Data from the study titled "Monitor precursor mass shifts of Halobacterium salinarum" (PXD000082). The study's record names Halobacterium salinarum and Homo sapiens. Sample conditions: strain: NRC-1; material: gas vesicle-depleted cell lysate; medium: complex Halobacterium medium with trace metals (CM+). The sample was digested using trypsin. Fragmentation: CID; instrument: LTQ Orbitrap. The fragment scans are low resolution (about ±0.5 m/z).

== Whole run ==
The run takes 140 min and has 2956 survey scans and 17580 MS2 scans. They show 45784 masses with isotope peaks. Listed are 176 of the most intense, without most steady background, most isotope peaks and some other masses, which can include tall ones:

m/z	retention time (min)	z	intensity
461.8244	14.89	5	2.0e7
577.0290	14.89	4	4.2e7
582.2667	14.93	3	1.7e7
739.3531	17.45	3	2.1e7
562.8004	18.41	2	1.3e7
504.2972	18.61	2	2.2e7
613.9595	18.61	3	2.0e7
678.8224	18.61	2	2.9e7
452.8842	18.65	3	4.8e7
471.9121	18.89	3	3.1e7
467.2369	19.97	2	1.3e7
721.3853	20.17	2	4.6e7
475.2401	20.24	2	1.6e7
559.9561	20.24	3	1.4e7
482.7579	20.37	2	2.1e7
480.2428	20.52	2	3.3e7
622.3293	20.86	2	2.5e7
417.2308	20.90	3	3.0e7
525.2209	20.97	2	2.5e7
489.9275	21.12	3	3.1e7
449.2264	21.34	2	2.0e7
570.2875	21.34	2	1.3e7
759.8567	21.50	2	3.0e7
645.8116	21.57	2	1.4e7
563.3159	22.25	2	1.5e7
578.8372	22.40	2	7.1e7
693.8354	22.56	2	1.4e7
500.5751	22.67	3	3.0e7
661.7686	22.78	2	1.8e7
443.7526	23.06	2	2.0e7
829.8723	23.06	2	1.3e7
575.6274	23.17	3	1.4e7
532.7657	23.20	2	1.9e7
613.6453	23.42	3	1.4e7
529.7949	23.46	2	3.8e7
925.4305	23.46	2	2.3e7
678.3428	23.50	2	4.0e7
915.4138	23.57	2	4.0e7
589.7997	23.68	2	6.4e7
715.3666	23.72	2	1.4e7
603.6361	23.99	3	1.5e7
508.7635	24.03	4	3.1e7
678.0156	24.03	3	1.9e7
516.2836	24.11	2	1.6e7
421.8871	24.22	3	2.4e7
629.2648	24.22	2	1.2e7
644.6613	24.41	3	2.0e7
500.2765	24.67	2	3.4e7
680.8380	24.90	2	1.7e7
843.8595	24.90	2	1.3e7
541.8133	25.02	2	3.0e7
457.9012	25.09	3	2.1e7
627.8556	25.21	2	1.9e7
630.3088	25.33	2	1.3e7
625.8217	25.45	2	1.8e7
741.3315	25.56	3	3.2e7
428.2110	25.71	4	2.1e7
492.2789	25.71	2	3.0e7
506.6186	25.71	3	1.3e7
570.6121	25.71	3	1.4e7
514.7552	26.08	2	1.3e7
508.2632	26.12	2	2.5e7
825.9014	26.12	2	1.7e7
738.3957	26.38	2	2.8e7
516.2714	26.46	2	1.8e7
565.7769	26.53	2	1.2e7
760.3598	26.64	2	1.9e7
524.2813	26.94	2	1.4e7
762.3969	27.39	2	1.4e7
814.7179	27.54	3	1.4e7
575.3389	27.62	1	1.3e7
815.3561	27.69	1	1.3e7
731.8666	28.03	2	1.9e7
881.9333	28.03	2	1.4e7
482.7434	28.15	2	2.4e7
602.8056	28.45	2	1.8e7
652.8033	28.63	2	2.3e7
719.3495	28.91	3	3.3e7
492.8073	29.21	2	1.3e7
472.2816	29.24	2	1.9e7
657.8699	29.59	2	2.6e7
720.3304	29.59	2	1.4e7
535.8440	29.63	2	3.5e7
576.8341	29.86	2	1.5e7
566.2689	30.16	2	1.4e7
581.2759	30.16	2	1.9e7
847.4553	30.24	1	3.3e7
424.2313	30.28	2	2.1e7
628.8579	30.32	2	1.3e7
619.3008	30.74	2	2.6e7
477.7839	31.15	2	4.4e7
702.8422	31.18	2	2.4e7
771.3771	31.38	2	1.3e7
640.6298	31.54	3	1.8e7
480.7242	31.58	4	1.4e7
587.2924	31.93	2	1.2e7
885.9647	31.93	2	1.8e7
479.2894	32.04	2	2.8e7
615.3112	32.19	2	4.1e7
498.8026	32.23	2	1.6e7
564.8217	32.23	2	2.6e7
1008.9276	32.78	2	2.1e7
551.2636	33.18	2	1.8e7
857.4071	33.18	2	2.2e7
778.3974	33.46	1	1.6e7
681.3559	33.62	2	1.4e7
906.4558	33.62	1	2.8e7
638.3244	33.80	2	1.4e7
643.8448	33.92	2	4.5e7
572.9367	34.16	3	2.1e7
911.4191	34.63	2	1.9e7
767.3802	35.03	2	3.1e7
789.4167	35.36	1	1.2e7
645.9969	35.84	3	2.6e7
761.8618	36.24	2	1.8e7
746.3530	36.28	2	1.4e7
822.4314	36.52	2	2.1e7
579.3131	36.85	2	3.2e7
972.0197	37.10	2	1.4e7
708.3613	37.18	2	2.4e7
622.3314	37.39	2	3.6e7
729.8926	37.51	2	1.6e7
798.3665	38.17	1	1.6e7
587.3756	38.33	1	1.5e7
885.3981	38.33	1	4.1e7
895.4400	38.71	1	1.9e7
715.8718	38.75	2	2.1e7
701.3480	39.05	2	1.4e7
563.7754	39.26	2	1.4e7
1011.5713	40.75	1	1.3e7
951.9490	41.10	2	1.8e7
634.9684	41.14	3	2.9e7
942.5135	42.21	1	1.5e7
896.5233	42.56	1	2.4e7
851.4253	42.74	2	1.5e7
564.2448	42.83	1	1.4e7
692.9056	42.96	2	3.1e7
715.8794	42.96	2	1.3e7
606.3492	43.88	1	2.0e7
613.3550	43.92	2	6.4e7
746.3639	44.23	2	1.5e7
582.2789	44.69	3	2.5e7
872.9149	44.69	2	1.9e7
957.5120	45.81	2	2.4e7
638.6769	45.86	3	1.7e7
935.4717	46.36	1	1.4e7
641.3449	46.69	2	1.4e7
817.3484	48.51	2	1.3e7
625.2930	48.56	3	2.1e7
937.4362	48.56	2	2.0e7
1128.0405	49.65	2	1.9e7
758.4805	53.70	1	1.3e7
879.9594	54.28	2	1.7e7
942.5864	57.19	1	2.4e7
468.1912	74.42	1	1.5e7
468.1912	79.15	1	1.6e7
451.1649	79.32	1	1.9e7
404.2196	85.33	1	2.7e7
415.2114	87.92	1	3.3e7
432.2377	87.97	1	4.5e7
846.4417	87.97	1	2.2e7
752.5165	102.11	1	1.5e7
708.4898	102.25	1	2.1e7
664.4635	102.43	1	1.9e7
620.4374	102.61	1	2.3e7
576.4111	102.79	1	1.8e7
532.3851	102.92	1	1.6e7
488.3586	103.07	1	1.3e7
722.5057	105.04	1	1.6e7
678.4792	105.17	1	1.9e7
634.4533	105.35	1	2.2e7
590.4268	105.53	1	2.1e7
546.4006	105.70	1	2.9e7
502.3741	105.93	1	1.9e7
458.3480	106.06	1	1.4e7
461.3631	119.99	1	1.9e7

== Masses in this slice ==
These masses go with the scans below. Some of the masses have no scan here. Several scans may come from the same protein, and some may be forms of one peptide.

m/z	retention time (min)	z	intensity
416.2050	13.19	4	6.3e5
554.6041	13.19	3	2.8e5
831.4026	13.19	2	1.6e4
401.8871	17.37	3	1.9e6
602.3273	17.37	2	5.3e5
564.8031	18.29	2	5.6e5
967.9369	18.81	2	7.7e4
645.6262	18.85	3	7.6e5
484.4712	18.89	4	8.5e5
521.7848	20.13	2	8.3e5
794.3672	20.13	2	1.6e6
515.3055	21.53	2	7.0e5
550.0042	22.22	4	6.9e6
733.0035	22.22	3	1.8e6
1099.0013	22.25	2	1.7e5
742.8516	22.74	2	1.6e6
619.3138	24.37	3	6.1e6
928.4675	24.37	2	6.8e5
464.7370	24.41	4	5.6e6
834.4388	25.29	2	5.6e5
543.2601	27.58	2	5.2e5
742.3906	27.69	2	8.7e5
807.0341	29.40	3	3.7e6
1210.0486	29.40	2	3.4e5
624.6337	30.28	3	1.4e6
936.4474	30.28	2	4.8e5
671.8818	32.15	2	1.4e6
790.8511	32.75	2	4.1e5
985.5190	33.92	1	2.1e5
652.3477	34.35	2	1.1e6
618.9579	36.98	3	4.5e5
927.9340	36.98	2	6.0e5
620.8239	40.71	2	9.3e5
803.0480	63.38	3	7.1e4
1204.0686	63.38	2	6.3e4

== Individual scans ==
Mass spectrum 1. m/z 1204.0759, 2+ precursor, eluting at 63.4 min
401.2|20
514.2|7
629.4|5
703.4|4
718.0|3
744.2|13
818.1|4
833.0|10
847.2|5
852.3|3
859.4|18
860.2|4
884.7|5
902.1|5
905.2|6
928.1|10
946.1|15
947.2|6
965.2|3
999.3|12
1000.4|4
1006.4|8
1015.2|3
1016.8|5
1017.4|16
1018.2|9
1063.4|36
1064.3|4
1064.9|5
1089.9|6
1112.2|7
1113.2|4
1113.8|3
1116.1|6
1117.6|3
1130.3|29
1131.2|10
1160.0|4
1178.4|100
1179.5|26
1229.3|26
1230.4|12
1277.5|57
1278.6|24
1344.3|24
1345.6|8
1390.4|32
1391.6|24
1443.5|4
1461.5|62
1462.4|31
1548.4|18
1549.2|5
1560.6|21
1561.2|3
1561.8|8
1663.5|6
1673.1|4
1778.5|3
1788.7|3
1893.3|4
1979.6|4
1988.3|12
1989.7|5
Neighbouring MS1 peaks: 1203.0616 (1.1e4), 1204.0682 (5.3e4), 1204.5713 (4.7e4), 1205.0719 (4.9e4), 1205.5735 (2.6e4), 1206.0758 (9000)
Matches: {"LDFQDDLVALVDGFDDDLPER": 0.90}
Source protein: Uncharacterized protein (VNG_2207H, Q9HN84)
Peak annotations: {"y3": 401.2, "y4": 514.2, "y6": 744.2, "b7": 847.2, "y7": 859.4, "y7 isotope": 860.2, "b8-18": 928.1, "b8": 946.1, "b8 isotope": 947.2, "b9-18": 999.3, "y8": 1006.4, "b9": 1017.4, "y9": 1063.4, "y9 isotope": 1064.3, "y19^2+": 1089.9, "b10-18": 1112.2, "b10-18 isotope": 1113.2, "b10": 1130.3, "b10 isotope": 1131.2, "y10": 1178.4, "y10 isotope": 1179.5, "b11": 1229.3, "b11 isotope": 1230.4, "y11": 1277.5, "y11 isotope": 1278.6, "b12": 1344.3, "y12": 1390.4, "y12 isotope": 1391.6, "y13-18": 1443.5, "y13": 1461.5, "y13 isotope": 1462.4, "b14": 1548.4, "b14 isotope": 1549.2, "y14": 1560.6, "b15": 1663.5, "y16": 1788.7, "b18-17": 1989.7}

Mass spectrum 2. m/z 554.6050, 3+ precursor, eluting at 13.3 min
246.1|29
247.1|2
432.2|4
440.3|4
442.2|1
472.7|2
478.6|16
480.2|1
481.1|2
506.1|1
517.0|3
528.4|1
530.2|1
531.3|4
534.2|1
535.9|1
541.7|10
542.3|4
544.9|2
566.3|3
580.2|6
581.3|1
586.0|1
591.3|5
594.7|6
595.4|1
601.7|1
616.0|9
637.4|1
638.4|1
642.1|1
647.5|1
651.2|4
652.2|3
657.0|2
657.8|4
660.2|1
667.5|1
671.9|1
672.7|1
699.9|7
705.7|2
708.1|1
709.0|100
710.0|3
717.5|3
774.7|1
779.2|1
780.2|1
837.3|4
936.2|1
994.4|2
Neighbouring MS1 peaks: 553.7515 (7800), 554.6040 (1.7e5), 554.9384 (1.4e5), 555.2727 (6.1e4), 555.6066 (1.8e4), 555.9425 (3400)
Matches: {"IDDHVGAASAGHVADAR": 0.99}
Source protein: Proteasome subunit alpha (psmA, P57697)
Peak annotations: {"y2": 246.1, "y4": 432.2, "y15^3+": 478.6, "b4": 481.1, "y5": 531.3, "y12^2+": 541.7, "b12^2+": 566.3, "b5": 580.2, "b5 isotope": 581.3, "y13^2+": 591.3, "b13^2+": 616.0, "b15-18^2+": 699.9, "b15^2+": 709.0, "y15^2+": 717.5, "b11": 994.4}

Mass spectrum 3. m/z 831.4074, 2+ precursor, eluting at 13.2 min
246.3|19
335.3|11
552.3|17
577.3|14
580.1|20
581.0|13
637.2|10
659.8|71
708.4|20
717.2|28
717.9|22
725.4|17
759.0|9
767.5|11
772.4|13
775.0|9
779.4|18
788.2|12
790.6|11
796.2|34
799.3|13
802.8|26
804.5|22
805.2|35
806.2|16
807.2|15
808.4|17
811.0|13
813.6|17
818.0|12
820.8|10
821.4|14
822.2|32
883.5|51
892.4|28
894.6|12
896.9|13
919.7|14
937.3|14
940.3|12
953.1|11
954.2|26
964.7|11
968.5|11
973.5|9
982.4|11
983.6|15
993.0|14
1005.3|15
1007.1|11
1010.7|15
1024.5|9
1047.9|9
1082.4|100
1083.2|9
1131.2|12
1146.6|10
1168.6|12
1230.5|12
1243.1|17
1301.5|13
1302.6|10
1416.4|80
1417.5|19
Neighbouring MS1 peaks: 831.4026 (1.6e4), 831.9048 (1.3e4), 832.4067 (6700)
Matches: {"IDDHVGAASAGHVADAR": 0.90}
Source protein: Proteasome subunit alpha (psmA, P57697)
Peak annotations: {"y2": 246.3, "a5": 552.3, "b5": 580.1, "b6": 637.2, "y14^2+": 659.8, "b7": 708.4, "y7": 725.4, "y16^2+": 775.0, "b8": 779.4, "y8": 796.2, "precursor-18^2+": 822.2, "y9": 883.5, "b10": 937.3, "y12": 1082.4, "b13": 1230.5, "b14": 1301.5, "b14 isotope": 1302.6, "b15": 1416.4, "b15 isotope": 1417.5}

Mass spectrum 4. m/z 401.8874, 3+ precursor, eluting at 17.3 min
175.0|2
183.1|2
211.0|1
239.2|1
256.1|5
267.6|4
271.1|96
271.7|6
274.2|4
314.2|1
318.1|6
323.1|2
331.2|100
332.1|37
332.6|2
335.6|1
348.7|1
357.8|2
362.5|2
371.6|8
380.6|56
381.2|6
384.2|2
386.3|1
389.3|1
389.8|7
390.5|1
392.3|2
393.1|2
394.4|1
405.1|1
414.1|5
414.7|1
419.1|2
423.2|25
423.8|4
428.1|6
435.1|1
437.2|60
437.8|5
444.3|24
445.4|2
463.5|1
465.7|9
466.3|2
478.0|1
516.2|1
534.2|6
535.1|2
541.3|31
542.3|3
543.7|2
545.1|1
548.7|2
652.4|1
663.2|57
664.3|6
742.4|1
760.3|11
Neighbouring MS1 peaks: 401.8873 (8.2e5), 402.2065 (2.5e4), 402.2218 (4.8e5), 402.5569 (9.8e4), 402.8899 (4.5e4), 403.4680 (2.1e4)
Matches: {"VRYDEPIGVR": 0.99}
Source protein: Proteasome subunit alpha (psmA, P57697)
Peak annotations: {"y1": 175.0, "b4^2+": 267.6, "y5^2+": 271.1, "y2": 274.2, "y3": 331.2, "b6-18^2+": 371.6, "b6^2+": 380.6, "b7-18^2+": 428.1, "b7^2+": 437.2, "y4": 444.3, "y4 isotope": 445.4, "b8^2+ or y8-18^2+": 465.7, "b4": 534.2, "b4 isotope": 535.1, "y5": 541.3, "y5 isotope": 542.3, "b5": 663.2, "b5 isotope": 664.3, "b6": 760.3}

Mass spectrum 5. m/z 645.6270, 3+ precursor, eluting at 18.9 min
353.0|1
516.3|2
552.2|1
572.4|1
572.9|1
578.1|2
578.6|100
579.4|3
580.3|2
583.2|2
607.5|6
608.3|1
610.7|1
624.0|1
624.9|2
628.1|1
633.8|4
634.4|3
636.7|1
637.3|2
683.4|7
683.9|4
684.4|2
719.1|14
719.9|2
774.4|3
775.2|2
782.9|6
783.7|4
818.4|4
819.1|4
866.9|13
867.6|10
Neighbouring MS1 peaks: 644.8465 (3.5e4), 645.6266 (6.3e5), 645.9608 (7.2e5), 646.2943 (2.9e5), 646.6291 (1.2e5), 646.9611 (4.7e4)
Matches: {"DSPAQAAEVEHDHMLER": 0.90}
Source protein: Small ribosomal subunit protein eS24 (rps24e, Q9HNL4)
Peak annotations: {"y15^3+": 578.6, "y16^3+": 607.5, "y11^2+": 683.4, "y12^2+": 719.1, "y13^2+": 782.9, "y14^2+": 818.4, "y15^2+": 866.9}

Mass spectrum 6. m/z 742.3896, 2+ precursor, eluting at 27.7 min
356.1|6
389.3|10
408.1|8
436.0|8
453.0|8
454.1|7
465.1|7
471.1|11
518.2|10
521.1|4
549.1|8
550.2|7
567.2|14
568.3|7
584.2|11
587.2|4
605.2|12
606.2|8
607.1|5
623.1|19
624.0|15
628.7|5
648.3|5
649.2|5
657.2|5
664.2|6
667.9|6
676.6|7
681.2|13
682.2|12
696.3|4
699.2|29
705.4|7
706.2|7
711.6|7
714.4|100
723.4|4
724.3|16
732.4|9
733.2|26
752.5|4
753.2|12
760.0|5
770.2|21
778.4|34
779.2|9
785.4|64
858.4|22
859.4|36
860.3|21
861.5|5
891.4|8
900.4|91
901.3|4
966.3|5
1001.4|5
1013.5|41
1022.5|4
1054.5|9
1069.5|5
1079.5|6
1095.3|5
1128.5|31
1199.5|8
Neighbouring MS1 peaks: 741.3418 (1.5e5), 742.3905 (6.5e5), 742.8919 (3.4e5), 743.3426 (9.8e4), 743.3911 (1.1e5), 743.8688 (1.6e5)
Matches: {"LGNADLDAPVETLR": 0.99}
Source protein: Uncharacterized protein (VNG_2207H, Q9HN84)
Peak annotations: {"b4": 356.1, "y3": 389.3, "b5-18": 453.0, "b5": 471.1, "y4": 518.2, "b6-17": 567.2, "b6-17 isotope": 568.3, "b6": 584.2, "b7-18": 681.2, "y6-18": 696.3, "b7": 699.2, "y6": 714.4, "precursor-18^2+": 733.2, "b8-17": 753.2, "b8": 770.2, "y7": 785.4, "y8": 900.4, "y8 isotope": 901.3, "b10": 966.3, "y9": 1013.5, "y10": 1128.5, "y11": 1199.5}

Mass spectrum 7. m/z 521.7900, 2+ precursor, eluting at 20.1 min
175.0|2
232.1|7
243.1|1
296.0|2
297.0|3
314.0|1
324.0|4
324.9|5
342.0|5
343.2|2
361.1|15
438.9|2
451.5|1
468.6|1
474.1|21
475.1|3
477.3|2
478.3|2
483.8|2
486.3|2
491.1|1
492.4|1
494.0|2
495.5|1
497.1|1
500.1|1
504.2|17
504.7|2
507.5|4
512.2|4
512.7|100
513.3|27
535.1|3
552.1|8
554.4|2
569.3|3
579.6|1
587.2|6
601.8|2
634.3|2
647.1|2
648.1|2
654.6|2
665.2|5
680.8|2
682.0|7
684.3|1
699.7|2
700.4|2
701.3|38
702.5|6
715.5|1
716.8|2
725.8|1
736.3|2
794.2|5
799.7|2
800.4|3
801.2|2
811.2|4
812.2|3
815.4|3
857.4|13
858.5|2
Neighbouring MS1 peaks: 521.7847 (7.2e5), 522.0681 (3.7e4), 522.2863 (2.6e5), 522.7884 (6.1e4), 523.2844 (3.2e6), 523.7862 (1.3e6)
Matches: {"ANGVNLIEGR": 0.90}
Source protein: Dihydrolipoyl dehydrogenase (lpdA, Q9HN74)
Peak annotations: {"y2": 232.1, "b4-18": 324.0, "b4": 342.0, "y3": 361.1, "y4": 474.1, "y4 isotope": 475.1, "precursor-18^2+": 512.7, "b6-17": 552.1, "y5": 587.2, "b7-17": 665.2, "y6": 701.3, "y6 isotope": 702.5, "b8-17": 794.2, "y7": 800.4, "y7 isotope": 801.2, "b8": 811.2, "y8": 857.4, "y8 isotope": 858.5}

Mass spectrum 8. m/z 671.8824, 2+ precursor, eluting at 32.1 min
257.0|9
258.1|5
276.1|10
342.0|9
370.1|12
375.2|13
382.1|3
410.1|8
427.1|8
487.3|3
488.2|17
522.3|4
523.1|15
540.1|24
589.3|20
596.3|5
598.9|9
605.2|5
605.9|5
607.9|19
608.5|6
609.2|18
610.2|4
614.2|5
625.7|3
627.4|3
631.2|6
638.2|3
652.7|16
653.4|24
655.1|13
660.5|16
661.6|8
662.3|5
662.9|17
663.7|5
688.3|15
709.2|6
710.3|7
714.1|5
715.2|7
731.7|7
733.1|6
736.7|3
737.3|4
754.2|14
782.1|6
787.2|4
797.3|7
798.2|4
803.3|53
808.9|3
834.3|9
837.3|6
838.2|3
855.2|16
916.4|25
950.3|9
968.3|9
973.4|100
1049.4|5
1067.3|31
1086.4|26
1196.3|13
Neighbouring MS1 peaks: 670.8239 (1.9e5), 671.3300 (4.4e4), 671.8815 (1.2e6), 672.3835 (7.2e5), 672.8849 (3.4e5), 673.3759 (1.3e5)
Matches: {"AGQLGLDVTLVEK": 0.99}
Source protein: Dihydrolipoyl dehydrogenase (lpdA, Q9HN74)
Peak annotations: {"b3": 257.0, "y2": 276.1, "a4": 342.0, "b4": 370.1, "y3": 375.2, "b5-17": 410.1, "b5": 427.1, "y9^2+": 487.3, "y4": 488.2, "b6-18": 522.3, "b6-17": 523.1, "b6": 540.1, "y5": 589.3, "y11^2+": 607.9, "b7-17": 638.2, "b7": 655.1, "precursor-18^2+": 662.9, "y6": 688.3, "b8-17": 737.3, "b8": 754.2, "y7": 803.3, "b9-18": 837.3, "b9": 855.2, "y8": 916.4, "b10-18": 950.3, "b10": 968.3, "y9": 973.4, "b11-18": 1049.4, "b11": 1067.3, "y10": 1086.4}

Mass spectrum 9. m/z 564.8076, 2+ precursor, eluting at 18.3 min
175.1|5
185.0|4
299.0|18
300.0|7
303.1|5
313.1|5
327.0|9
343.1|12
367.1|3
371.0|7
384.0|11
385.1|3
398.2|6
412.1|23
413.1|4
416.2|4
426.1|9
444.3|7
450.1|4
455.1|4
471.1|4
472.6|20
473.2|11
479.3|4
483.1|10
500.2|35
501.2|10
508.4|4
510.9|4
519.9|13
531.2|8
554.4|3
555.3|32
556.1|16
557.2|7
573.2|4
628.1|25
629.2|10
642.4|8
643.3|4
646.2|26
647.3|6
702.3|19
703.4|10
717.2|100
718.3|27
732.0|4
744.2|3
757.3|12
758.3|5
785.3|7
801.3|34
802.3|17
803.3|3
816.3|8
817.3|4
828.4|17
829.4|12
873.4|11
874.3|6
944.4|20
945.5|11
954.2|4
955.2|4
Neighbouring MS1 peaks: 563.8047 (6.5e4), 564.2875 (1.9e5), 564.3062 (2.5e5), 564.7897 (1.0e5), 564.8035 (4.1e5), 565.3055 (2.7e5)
Matches: {"IAAGVADDLQR": 0.90}
Source protein: Uncharacterized protein (VNG_2207H, Q9HN84)
Peak annotations: {"y1": 175.1, "b2": 185.0, "y2": 303.1, "b4": 313.1, "y3-18": 398.2, "b5": 412.1, "b5 isotope": 413.1, "y3": 416.2, "y9^2+": 472.6, "b6": 483.1, "y4": 531.2, "y5": 646.2, "y5 isotope": 647.3, "y6": 717.2, "y6 isotope": 718.3, "y7": 816.3, "y7 isotope": 817.3, "y8": 873.4, "y8 isotope": 874.3, "y9": 944.4, "y9 isotope": 945.5, "b10": 954.2}

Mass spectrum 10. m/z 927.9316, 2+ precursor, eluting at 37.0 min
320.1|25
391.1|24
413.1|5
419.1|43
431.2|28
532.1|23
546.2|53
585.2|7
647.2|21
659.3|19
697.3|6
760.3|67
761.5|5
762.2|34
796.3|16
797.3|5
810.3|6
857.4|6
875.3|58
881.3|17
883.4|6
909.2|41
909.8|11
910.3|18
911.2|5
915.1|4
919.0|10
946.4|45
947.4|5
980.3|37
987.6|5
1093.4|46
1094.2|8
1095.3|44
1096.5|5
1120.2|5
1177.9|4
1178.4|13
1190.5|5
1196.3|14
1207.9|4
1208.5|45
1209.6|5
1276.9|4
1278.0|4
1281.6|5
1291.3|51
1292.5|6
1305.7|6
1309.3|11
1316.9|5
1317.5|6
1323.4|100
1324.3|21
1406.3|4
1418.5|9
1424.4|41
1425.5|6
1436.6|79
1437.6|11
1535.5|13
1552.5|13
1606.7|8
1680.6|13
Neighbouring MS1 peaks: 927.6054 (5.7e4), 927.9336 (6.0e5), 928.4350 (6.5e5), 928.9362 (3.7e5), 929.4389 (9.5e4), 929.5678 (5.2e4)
Matches: {"[Gln->pyro-Glu]-QHAVIDDFADTIDQQR": 0.99}
Source protein: DUF7115 domain-containing protein (VNG_1638H, Q9HPH2)
Peak annotations: {"b3": 320.1, "a4": 391.1, "y3-18": 413.1, "b4": 419.1, "y3": 431.2, "b5": 532.1, "y4": 546.2, "b6": 647.2, "y5": 659.3, "y6": 760.3, "y6 isotope": 761.5, "b7": 762.2, "y7-18": 857.4, "y7": 875.3, "a8": 881.3, "b8": 909.2, "precursor-18^2+": 919.0, "y8": 946.4, "y8 isotope": 947.4, "b9": 980.3, "y9": 1093.4, "b10": 1095.3, "b10 isotope": 1096.5, "b11-18": 1178.4, "y10-18": 1190.5, "b11": 1196.3, "y10": 1208.5, "y10 isotope": 1209.6, "y11": 1323.4, "y11 isotope": 1324.3, "y12-18": 1418.5, "b13": 1424.4, "b13 isotope": 1425.5, "y12": 1436.6, "y12 isotope": 1437.6, "y13 or b14-17": 1535.5, "b14": 1552.5, "y14": 1606.7, "b15": 1680.6}

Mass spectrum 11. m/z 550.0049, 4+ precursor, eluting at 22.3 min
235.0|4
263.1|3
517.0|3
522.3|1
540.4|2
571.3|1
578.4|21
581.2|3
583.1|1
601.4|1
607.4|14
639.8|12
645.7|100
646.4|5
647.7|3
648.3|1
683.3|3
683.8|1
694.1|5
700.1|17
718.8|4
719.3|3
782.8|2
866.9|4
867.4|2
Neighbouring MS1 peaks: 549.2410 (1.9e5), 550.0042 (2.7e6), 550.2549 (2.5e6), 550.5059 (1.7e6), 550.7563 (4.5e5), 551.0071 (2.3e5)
Relative to scan 5, the neutral mass is about 262.13 Da heavier. The peaks in common include scan 5's y11^2+, y12^2+, y13^2+, y15^2+, y15^3+ and y16^3+.
Matches: {"VYDSPAQAAEVEHDHMLER": 0.99}
Source protein: Small ribosomal subunit protein eS24 (rps24e, Q9HNL4)
Peak annotations: {"a2": 235.0, "b2": 263.1, "b10^2+": 517.0, "y15^3+": 578.4, "y16^3+": 607.4, "y17-18^3+ or y10-17^2+": 639.8, "y17^3+": 645.7, "y10^2+": 647.7, "y11^2+": 683.3, "y12^2+": 718.8, "y13^2+": 782.8, "y15^2+": 866.9}

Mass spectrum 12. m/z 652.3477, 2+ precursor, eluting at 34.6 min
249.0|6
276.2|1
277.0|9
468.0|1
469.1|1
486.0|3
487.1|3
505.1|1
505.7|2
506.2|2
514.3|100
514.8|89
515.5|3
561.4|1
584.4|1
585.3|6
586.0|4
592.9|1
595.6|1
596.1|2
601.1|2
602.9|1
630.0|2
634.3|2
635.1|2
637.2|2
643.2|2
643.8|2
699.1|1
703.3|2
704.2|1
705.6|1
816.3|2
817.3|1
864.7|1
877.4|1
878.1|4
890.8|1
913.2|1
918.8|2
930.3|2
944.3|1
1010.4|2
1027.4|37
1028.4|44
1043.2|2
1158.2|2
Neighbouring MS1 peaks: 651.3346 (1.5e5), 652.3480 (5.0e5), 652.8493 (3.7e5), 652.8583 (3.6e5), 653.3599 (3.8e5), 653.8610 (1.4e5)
Matches: {"LYPNLDDLVNK": 0.95}
Source protein: PadR family transcription regulator RosR (rosR, Q9HSF4)
Peak annotations: {"a2": 249.0, "b2": 277.0, "y9^2+": 514.3, "y10^2+": 596.1, "precursor-18^2+": 643.2, "y9": 1027.4, "b9": 1043.2}

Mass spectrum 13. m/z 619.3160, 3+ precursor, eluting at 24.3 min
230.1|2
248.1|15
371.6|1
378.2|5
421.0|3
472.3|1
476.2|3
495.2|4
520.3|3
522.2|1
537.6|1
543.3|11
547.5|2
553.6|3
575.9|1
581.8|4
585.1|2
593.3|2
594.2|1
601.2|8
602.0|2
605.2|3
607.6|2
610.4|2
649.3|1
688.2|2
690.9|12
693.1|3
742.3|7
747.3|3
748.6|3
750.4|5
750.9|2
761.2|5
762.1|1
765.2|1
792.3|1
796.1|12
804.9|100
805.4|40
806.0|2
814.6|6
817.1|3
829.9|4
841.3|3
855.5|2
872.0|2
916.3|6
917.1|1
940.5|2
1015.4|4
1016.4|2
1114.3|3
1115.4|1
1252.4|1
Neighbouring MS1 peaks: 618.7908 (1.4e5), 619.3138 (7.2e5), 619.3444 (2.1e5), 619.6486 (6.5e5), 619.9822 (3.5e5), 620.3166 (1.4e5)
Matches: {"LDKDSEEVVVHELDTK": 0.99}
Source protein: Small ribosomal subunit protein eS24 (rps24e, Q9HNL4)
Peak annotations: {"y2-18": 230.1, "y2": 248.1, "y7^2+": 421.0, "y4": 476.2, "y9^2+": 520.3, "y14^3+": 543.3, "y5": 605.2, "b6": 688.2, "b12^2+": 690.9, "y6": 742.3, "b13^2+": 747.3, "y13^2+": 750.4, "b14-18^2+": 796.1, "b14^2+": 804.9, "b7": 817.1, "y7": 841.3, "b15^2+": 855.5, "y15^2+": 872.0, "b8": 916.3, "b8 isotope": 917.1, "b9": 1015.4, "b9 isotope": 1016.4, "b10": 1114.3, "b10 isotope": 1115.4}

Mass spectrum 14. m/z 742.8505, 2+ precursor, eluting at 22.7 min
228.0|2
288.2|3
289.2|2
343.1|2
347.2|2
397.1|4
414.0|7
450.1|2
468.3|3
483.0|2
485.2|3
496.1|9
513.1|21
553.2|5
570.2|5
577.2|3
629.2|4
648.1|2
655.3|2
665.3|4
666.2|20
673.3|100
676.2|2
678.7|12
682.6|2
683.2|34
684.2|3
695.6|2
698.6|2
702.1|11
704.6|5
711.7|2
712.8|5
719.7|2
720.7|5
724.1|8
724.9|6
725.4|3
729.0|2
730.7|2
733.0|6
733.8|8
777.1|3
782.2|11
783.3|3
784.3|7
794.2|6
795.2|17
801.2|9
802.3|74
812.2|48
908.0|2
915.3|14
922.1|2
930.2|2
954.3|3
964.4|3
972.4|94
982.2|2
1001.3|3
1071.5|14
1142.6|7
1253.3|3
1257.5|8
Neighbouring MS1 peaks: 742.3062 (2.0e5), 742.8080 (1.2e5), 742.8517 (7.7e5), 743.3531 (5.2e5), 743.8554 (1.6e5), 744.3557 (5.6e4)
Matches: {"NLDAVGLEPNDDGR": 0.99}
Source protein: Dihydrolipoyl dehydrogenase (lpdA, Q9HN74)
Peak annotations: {"b3": 343.1, "y3": 347.2, "b4-17": 397.1, "b4": 414.0, "a5": 485.2, "b5-17": 496.1, "b5": 513.1, "b6-17": 553.2, "b6": 570.2, "y12^2+": 629.2, "b7-18": 665.3, "b7-17": 666.2, "y6": 673.3, "b7": 683.2, "b7 isotope": 684.2, "precursor-18^2+": 733.8, "b8-17": 795.2, "y7": 802.3, "b8": 812.2, "y8": 915.3, "y9-18": 954.3, "y9": 972.4, "y10": 1071.5, "y11": 1142.6, "y12": 1257.5}

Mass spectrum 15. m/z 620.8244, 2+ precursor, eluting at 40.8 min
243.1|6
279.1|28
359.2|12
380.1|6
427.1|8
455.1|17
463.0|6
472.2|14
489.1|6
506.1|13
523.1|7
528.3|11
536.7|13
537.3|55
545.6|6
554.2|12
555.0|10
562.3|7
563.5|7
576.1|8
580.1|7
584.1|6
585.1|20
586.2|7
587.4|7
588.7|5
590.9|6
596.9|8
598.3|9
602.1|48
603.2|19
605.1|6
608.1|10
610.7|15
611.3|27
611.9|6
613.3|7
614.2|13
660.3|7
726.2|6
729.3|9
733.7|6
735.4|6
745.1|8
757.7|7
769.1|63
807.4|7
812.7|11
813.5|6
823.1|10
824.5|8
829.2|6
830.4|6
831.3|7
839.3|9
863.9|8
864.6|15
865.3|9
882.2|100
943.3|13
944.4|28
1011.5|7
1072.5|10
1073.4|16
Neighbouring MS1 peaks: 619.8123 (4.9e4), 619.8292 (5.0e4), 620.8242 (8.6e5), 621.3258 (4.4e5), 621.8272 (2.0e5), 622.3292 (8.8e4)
Matches: {"LDDLQALIPDQ": 0.25}
Source protein: DUF7115 domain-containing protein (VNG_1638H, Q9HPH2), if the peptide is right
Peak annotations: {"y3": 359.2, "y4-17": 455.1, "y4": 472.2, "y5 or b5": 585.1, "b7": 769.1, "b8": 882.2}

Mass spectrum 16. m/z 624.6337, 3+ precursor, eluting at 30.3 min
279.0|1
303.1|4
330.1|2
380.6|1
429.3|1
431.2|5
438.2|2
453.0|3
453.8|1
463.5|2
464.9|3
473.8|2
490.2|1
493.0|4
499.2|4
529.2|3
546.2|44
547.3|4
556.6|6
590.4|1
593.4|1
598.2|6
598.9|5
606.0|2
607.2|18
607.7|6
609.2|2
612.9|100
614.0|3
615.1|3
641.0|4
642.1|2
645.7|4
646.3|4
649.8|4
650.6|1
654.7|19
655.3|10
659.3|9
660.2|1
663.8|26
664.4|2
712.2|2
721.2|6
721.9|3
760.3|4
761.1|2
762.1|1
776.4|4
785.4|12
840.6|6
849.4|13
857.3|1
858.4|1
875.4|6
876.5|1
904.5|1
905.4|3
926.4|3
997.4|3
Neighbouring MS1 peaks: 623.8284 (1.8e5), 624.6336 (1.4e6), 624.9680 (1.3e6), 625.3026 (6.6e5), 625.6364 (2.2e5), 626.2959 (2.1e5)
Against scan 10, this peptide measures about 17.03 Da heavier. The peaks in common include that scan's y3, y4, y5, y6 and y7. Shifted by that mass: scan 10's b8 to 926.4, b9 to 997.4.
Matches: {"QHAVIDDFADTIDQQR": 0.99}
Source protein: DUF7115 domain-containing protein (VNG_1638H, Q9HPH2)
Peak annotations: {"y2": 303.1, "y3": 431.2, "y7^2+": 438.2, "b9^2+": 499.2, "y4-17": 529.2, "y4": 546.2, "b10^2+": 556.6, "b11-18^2+": 598.2, "b11^2+": 607.2, "b6-18": 646.3, "b12-18^2+": 654.7, "y5": 659.3, "y5 isotope": 660.2, "b12^2+": 663.8, "b13^2+": 721.2, "y6": 760.3, "y6 isotope": 761.1, "b14^2+": 785.4, "b15^2+": 849.4, "y7": 875.4, "y7 isotope": 876.5, "b8": 926.4, "b9": 997.4}

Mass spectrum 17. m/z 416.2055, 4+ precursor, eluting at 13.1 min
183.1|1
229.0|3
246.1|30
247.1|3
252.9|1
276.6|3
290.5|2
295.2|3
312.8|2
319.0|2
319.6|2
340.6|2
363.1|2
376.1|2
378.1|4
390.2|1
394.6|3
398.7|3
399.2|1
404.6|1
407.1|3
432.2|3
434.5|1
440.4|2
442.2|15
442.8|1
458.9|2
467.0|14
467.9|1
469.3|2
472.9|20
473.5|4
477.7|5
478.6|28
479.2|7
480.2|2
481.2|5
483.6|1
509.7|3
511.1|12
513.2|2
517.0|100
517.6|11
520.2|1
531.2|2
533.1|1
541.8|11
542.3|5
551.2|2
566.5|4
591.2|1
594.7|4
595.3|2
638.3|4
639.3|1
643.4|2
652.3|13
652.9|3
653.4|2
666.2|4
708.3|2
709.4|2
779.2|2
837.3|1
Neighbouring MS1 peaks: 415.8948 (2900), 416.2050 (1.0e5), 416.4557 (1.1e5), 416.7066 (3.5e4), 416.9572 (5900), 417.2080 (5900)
The same neutral mass as scan 2, at another charge and at about the same time. The peaks in common include scan 2's b4, b12^2+, y2, y4, y5, y12^2+ and y15^3+.
Matches: {"IDDHVGAASAGHVADAR": 0.99}
Source protein: Proteasome subunit alpha (psmA, P57697)
Peak annotations: {"y2": 246.1, "y8^2+": 398.7, "y4": 432.2, "y9^2+": 442.2, "b15-18^3+": 467.0, "y10^2+": 477.7, "y15^3+": 478.6, "b4": 481.2, "y16-18^3+": 511.1, "y16^3+": 517.0, "y5": 531.2, "y12^2+": 541.8, "b12^2+": 566.5}

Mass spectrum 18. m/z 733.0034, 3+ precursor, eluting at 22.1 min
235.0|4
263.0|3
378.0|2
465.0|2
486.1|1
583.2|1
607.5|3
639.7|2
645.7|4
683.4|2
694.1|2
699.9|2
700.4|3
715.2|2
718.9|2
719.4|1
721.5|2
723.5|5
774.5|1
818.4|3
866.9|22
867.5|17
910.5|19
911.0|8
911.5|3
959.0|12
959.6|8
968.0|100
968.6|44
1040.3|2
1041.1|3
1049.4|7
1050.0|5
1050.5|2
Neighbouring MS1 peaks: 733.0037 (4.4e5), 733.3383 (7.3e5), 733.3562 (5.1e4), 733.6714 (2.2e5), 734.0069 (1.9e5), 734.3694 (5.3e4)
The same neutral mass as scan 11, at another charge and at about the same time. Recurring here: that scan's b2, y12^2+, y15^2+, y16^3+ and y17^3+.
Matches: {"VYDSPAQAAEVEHDHMLER": 0.90}
Source protein: Small ribosomal subunit protein eS24 (rps24e, Q9HNL4)
Peak annotations: {"a2": 235.0, "b2": 263.0, "b4": 465.0, "y16^3+": 607.5, "y17^3+": 645.7, "y12^2+": 718.9, "y14^2+": 818.4, "y15^2+": 866.9, "y16^2+": 910.5, "y17-18^2+": 959.0, "y17^2+": 968.0, "y18^2+": 1050.0}

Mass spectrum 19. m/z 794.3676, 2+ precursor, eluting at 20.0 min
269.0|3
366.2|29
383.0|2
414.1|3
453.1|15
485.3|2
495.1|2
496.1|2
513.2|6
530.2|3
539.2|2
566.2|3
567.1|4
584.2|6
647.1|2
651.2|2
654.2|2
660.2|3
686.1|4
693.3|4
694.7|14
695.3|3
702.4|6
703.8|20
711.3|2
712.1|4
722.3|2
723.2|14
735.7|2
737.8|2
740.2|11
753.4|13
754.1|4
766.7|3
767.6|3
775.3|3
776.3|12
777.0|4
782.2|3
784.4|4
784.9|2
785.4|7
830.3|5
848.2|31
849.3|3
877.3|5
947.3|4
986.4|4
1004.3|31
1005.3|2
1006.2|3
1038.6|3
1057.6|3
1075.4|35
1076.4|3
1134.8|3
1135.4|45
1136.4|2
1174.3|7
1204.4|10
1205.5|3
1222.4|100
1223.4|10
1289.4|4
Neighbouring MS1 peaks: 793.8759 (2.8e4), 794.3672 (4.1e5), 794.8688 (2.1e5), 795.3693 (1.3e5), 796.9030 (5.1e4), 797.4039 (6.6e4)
Matches: {"LANDVAGVHEESPSY": 0.99}
Source protein: ATP:cob(I)alamin adenosyltransferase (pduO, A0A510N743)
Peak annotations: {"y2": 269.0, "y3": 366.2, "b4": 414.1, "y4": 453.1, "b5-18": 495.1, "b5-17": 496.1, "b5": 513.2, "b6-18": 566.2, "b6-17": 567.1, "b6": 584.2, "b14-18^2+": 694.7, "y13^2+": 702.4, "b14^2+": 703.8, "y6": 711.3, "b8-18": 722.3, "b8-17": 723.2, "y14^2+": 737.8, "b8": 740.2, "y7": 848.2, "y7 isotope": 849.3, "b9": 877.3, "y8": 947.3, "y9-18": 986.4, "y9": 1004.3, "y9 isotope": 1005.3, "y10": 1075.4, "y10 isotope": 1076.4, "b11": 1135.4, "b11 isotope": 1136.4, "b12-18": 1204.4, "b12": 1222.4, "b12 isotope": 1223.4, "y12": 1289.4}

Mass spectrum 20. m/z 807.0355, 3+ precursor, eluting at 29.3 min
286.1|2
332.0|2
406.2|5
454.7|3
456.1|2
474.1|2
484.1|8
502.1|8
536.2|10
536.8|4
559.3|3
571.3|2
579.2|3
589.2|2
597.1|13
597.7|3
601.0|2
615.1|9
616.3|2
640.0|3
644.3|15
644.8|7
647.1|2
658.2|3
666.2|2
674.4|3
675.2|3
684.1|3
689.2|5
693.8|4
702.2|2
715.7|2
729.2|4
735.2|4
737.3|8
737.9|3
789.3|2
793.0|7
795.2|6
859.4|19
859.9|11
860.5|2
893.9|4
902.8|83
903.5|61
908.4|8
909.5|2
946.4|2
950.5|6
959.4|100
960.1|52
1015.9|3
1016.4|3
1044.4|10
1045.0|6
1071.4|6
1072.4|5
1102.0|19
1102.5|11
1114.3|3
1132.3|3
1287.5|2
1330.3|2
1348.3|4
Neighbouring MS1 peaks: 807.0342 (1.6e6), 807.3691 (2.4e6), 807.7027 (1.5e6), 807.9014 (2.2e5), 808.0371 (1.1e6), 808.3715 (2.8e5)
Matches: {"TDDGLLSDESVSEYPHDAEAIR": 0.99}
Source protein: DUF7115 domain-containing protein (VNG_1638H, Q9HPH2)
Peak annotations: {"b3": 332.0, "y7^2+": 406.2, "y8^2+": 454.7, "b5-18": 484.1, "b5": 502.1, "y9^2+": 536.2, "y5": 559.3, "b6-18": 597.1, "b6": 615.1, "y11^2+": 644.3, "y12^2+": 693.8, "b7": 702.2, "y13^2+": 737.3, "y15^2+": 859.4, "y16^2+": 902.8, "y8": 908.4, "y8 isotope": 909.5, "b9": 946.4, "y17^2+": 959.4, "y18^2+": 1015.9, "y19^2+": 1044.4, "y9": 1071.4, "y9 isotope": 1072.4, "y20^2+": 1102.0, "b11": 1132.3, "y11": 1287.5, "b13": 1348.3}

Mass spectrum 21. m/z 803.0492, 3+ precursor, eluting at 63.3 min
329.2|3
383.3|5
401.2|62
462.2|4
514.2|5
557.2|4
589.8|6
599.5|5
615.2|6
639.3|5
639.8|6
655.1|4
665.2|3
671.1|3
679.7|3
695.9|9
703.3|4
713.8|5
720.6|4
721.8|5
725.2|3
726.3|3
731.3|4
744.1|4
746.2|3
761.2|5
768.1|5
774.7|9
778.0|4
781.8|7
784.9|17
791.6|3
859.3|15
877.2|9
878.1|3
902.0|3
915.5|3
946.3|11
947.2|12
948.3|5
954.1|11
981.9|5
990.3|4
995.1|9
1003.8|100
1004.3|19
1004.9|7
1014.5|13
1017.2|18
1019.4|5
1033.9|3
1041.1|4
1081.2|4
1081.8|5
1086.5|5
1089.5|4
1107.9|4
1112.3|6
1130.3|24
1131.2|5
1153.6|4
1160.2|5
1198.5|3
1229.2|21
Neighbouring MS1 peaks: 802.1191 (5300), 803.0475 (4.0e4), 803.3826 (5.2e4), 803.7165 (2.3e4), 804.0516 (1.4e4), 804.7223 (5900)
The same neutral mass as scan 1, in a different charge state and at about the same time. Shared peaks include that scan's b8, b9, b10, b11, y3, y4, y6 and y7.
Matches: {"LDFQDDLVALVDGFDDDLPER": 0.90}
Source protein: Uncharacterized protein (VNG_2207H, Q9HN84)
Peak annotations: {"y3": 401.2, "y4": 514.2, "y10^2+": 589.8, "b11^2+": 615.2, "y11^2+": 639.3, "y12^2+": 695.9, "y13^2+": 731.3, "y6": 744.1, "b14^2+": 774.7, "y7": 859.3, "b8": 946.3, "b17^2+": 947.2, "b18-18^2+": 995.1, "b18^2+": 1003.8, "b9": 1017.2, "b10": 1130.3, "b10 isotope": 1131.2, "b11": 1229.2}

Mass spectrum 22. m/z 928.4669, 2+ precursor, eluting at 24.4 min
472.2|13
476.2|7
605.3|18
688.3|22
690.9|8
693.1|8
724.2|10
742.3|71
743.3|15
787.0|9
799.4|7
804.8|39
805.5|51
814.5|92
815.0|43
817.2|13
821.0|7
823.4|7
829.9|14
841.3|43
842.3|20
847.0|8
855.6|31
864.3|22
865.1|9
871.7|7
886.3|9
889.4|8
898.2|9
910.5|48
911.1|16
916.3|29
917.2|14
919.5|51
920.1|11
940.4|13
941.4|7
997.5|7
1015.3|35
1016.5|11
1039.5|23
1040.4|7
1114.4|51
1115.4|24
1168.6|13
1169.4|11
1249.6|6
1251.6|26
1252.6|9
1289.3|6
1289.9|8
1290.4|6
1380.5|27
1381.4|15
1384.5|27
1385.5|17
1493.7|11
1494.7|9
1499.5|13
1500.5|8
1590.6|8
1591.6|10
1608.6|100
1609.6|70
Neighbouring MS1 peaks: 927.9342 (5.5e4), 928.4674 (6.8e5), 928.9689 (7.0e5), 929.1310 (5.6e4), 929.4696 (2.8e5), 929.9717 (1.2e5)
Same neutral mass as scan 13, at another charge and at about the same time. Recurring here: that scan's b10, b14^2+, b15^2+, y4, y5, y6, y7 and y15^2+.
Matches: {"LDKDSEEVVVHELDTK": 0.99}
Source protein: Small ribosomal subunit protein eS24 (rps24e, Q9HNL4)
Peak annotations: {"b4": 472.2, "y4": 476.2, "y5": 605.3, "b6": 688.3, "y6-18": 724.2, "y6": 742.3, "y6 isotope": 743.3, "b7-18": 799.4, "b14^2+": 804.8, "y14^2+": 814.5, "b7": 817.2, "y7-18": 823.4, "y7": 841.3, "y7 isotope": 842.3, "b15^2+": 855.6, "y15^2+": 871.7, "b8-18": 898.2, "b8": 916.3, "b8 isotope": 917.2, "precursor-18^2+": 919.5, "y8": 940.4, "y8 isotope": 941.4, "b9": 1015.3, "b9 isotope": 1016.5, "y9": 1039.5, "y9 isotope": 1040.4, "b10": 1114.4, "b10 isotope": 1115.4, "y10": 1168.6, "y10 isotope": 1169.4, "b11": 1251.6, "b11 isotope": 1252.6, "b12": 1380.5, "b12 isotope": 1381.4, "y12": 1384.5, "y12 isotope": 1385.5, "b13": 1493.7, "b13 isotope": 1494.7, "y13": 1499.5, "y13 isotope": 1500.5, "b14-18": 1590.6, "b14-17": 1591.6, "b14": 1608.6, "b14 isotope": 1609.6}

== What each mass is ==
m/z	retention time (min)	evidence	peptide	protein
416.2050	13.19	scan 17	IDDHVGAASAGHVADAR	psmA
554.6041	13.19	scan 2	IDDHVGAASAGHVADAR	psmA
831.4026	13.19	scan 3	IDDHVGAASAGHVADAR	psmA
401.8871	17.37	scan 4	VRYDEPIGVR	psmA
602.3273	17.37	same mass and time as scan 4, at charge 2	VRYDEPIGVR	psmA
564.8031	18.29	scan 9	IAAGVADDLQR	Uncharacterized protein (Q9HN84)
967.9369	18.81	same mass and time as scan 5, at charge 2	DSPAQAAEVEHDHMLER	rps24e
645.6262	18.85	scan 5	DSPAQAAEVEHDHMLER	rps24e
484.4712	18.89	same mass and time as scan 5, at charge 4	DSPAQAAEVEHDHMLER	rps24e
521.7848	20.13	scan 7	ANGVNLIEGR	lpdA
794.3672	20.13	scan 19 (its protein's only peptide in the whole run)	LANDVAGVHEESPSY	pduO (rests on one peptide)
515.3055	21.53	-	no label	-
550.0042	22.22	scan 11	VYDSPAQAAEVEHDHMLER	rps24e
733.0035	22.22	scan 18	VYDSPAQAAEVEHDHMLER	rps24e
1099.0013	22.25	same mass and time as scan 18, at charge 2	VYDSPAQAAEVEHDHMLER	rps24e
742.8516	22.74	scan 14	NLDAVGLEPNDDGR	lpdA
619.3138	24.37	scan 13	LDKDSEEVVVHELDTK	rps24e
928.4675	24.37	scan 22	LDKDSEEVVVHELDTK	rps24e
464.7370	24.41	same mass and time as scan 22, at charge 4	LDKDSEEVVVHELDTK	rps24e
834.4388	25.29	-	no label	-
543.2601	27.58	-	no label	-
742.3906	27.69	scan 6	LGNADLDAPVETLR	Uncharacterized protein (Q9HN84)
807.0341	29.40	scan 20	TDDGLLSDESVSEYPHDAEAIR	DUF7115 domain-containing protein (Q9HPH2)
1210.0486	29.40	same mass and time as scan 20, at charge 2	TDDGLLSDESVSEYPHDAEAIR	DUF7115 domain-containing protein (Q9HPH2)
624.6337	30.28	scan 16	QHAVIDDFADTIDQQR	DUF7115 domain-containing protein (Q9HPH2)
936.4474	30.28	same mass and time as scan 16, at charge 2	QHAVIDDFADTIDQQR	DUF7115 domain-containing protein (Q9HPH2)
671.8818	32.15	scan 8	AGQLGLDVTLVEK	lpdA
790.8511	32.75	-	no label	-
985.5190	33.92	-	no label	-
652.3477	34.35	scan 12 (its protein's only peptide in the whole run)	LYPNLDDLVNK	rosR (rests on one peptide)
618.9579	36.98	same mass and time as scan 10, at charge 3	[Gln->pyro-Glu]-QHAVIDDFADTIDQQR	DUF7115 domain-containing protein (Q9HPH2)
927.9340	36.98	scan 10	[Gln->pyro-Glu]-QHAVIDDFADTIDQQR	DUF7115 domain-containing protein (Q9HPH2)
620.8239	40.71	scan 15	LDDLQALIPDQ (only a guess)	DUF7115 domain-containing protein (Q9HPH2), if the peptide is right
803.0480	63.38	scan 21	LDFQDDLVALVDGFDDDLPER	Uncharacterized protein (Q9HN84)
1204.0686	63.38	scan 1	LDFQDDLVALVDGFDDDLPER	Uncharacterized protein (Q9HN84)

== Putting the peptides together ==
- Scans 1, 6, 9 and 21: 3 peptides of Uncharacterized protein (VNG_2207H, Q9HN84). These scans cover residues 72-92, 166-179 and 352-362 of its 377 residues.
- Scans 2, 3, 4 and 17: 2 peptides of Proteasome subunit alpha (psmA, P57697). These scans cover residues 72-88 and 103-112 of its 253 residues.
- Scans 5, 11, 13, 18 and 22: 3 peptides of Small ribosomal subunit protein eS24 (rps24e, Q9HNL4). These scans cover residues 43-58 and 70-88 of its 102 residues.
- Scans 7, 8 and 14: 3 peptides of Dihydrolipoyl dehydrogenase (lpdA, Q9HN74). These scans cover residues 28-40, 108-117 and 286-299 of its 474 residues.
- Scans 10, 16 and 20: 2 peptides of DUF7115 domain-containing protein (VNG_1638H, Q9HPH2). These scans cover residues 39-60 and 334-349 of its 376 residues. Scan 15 may belong here too.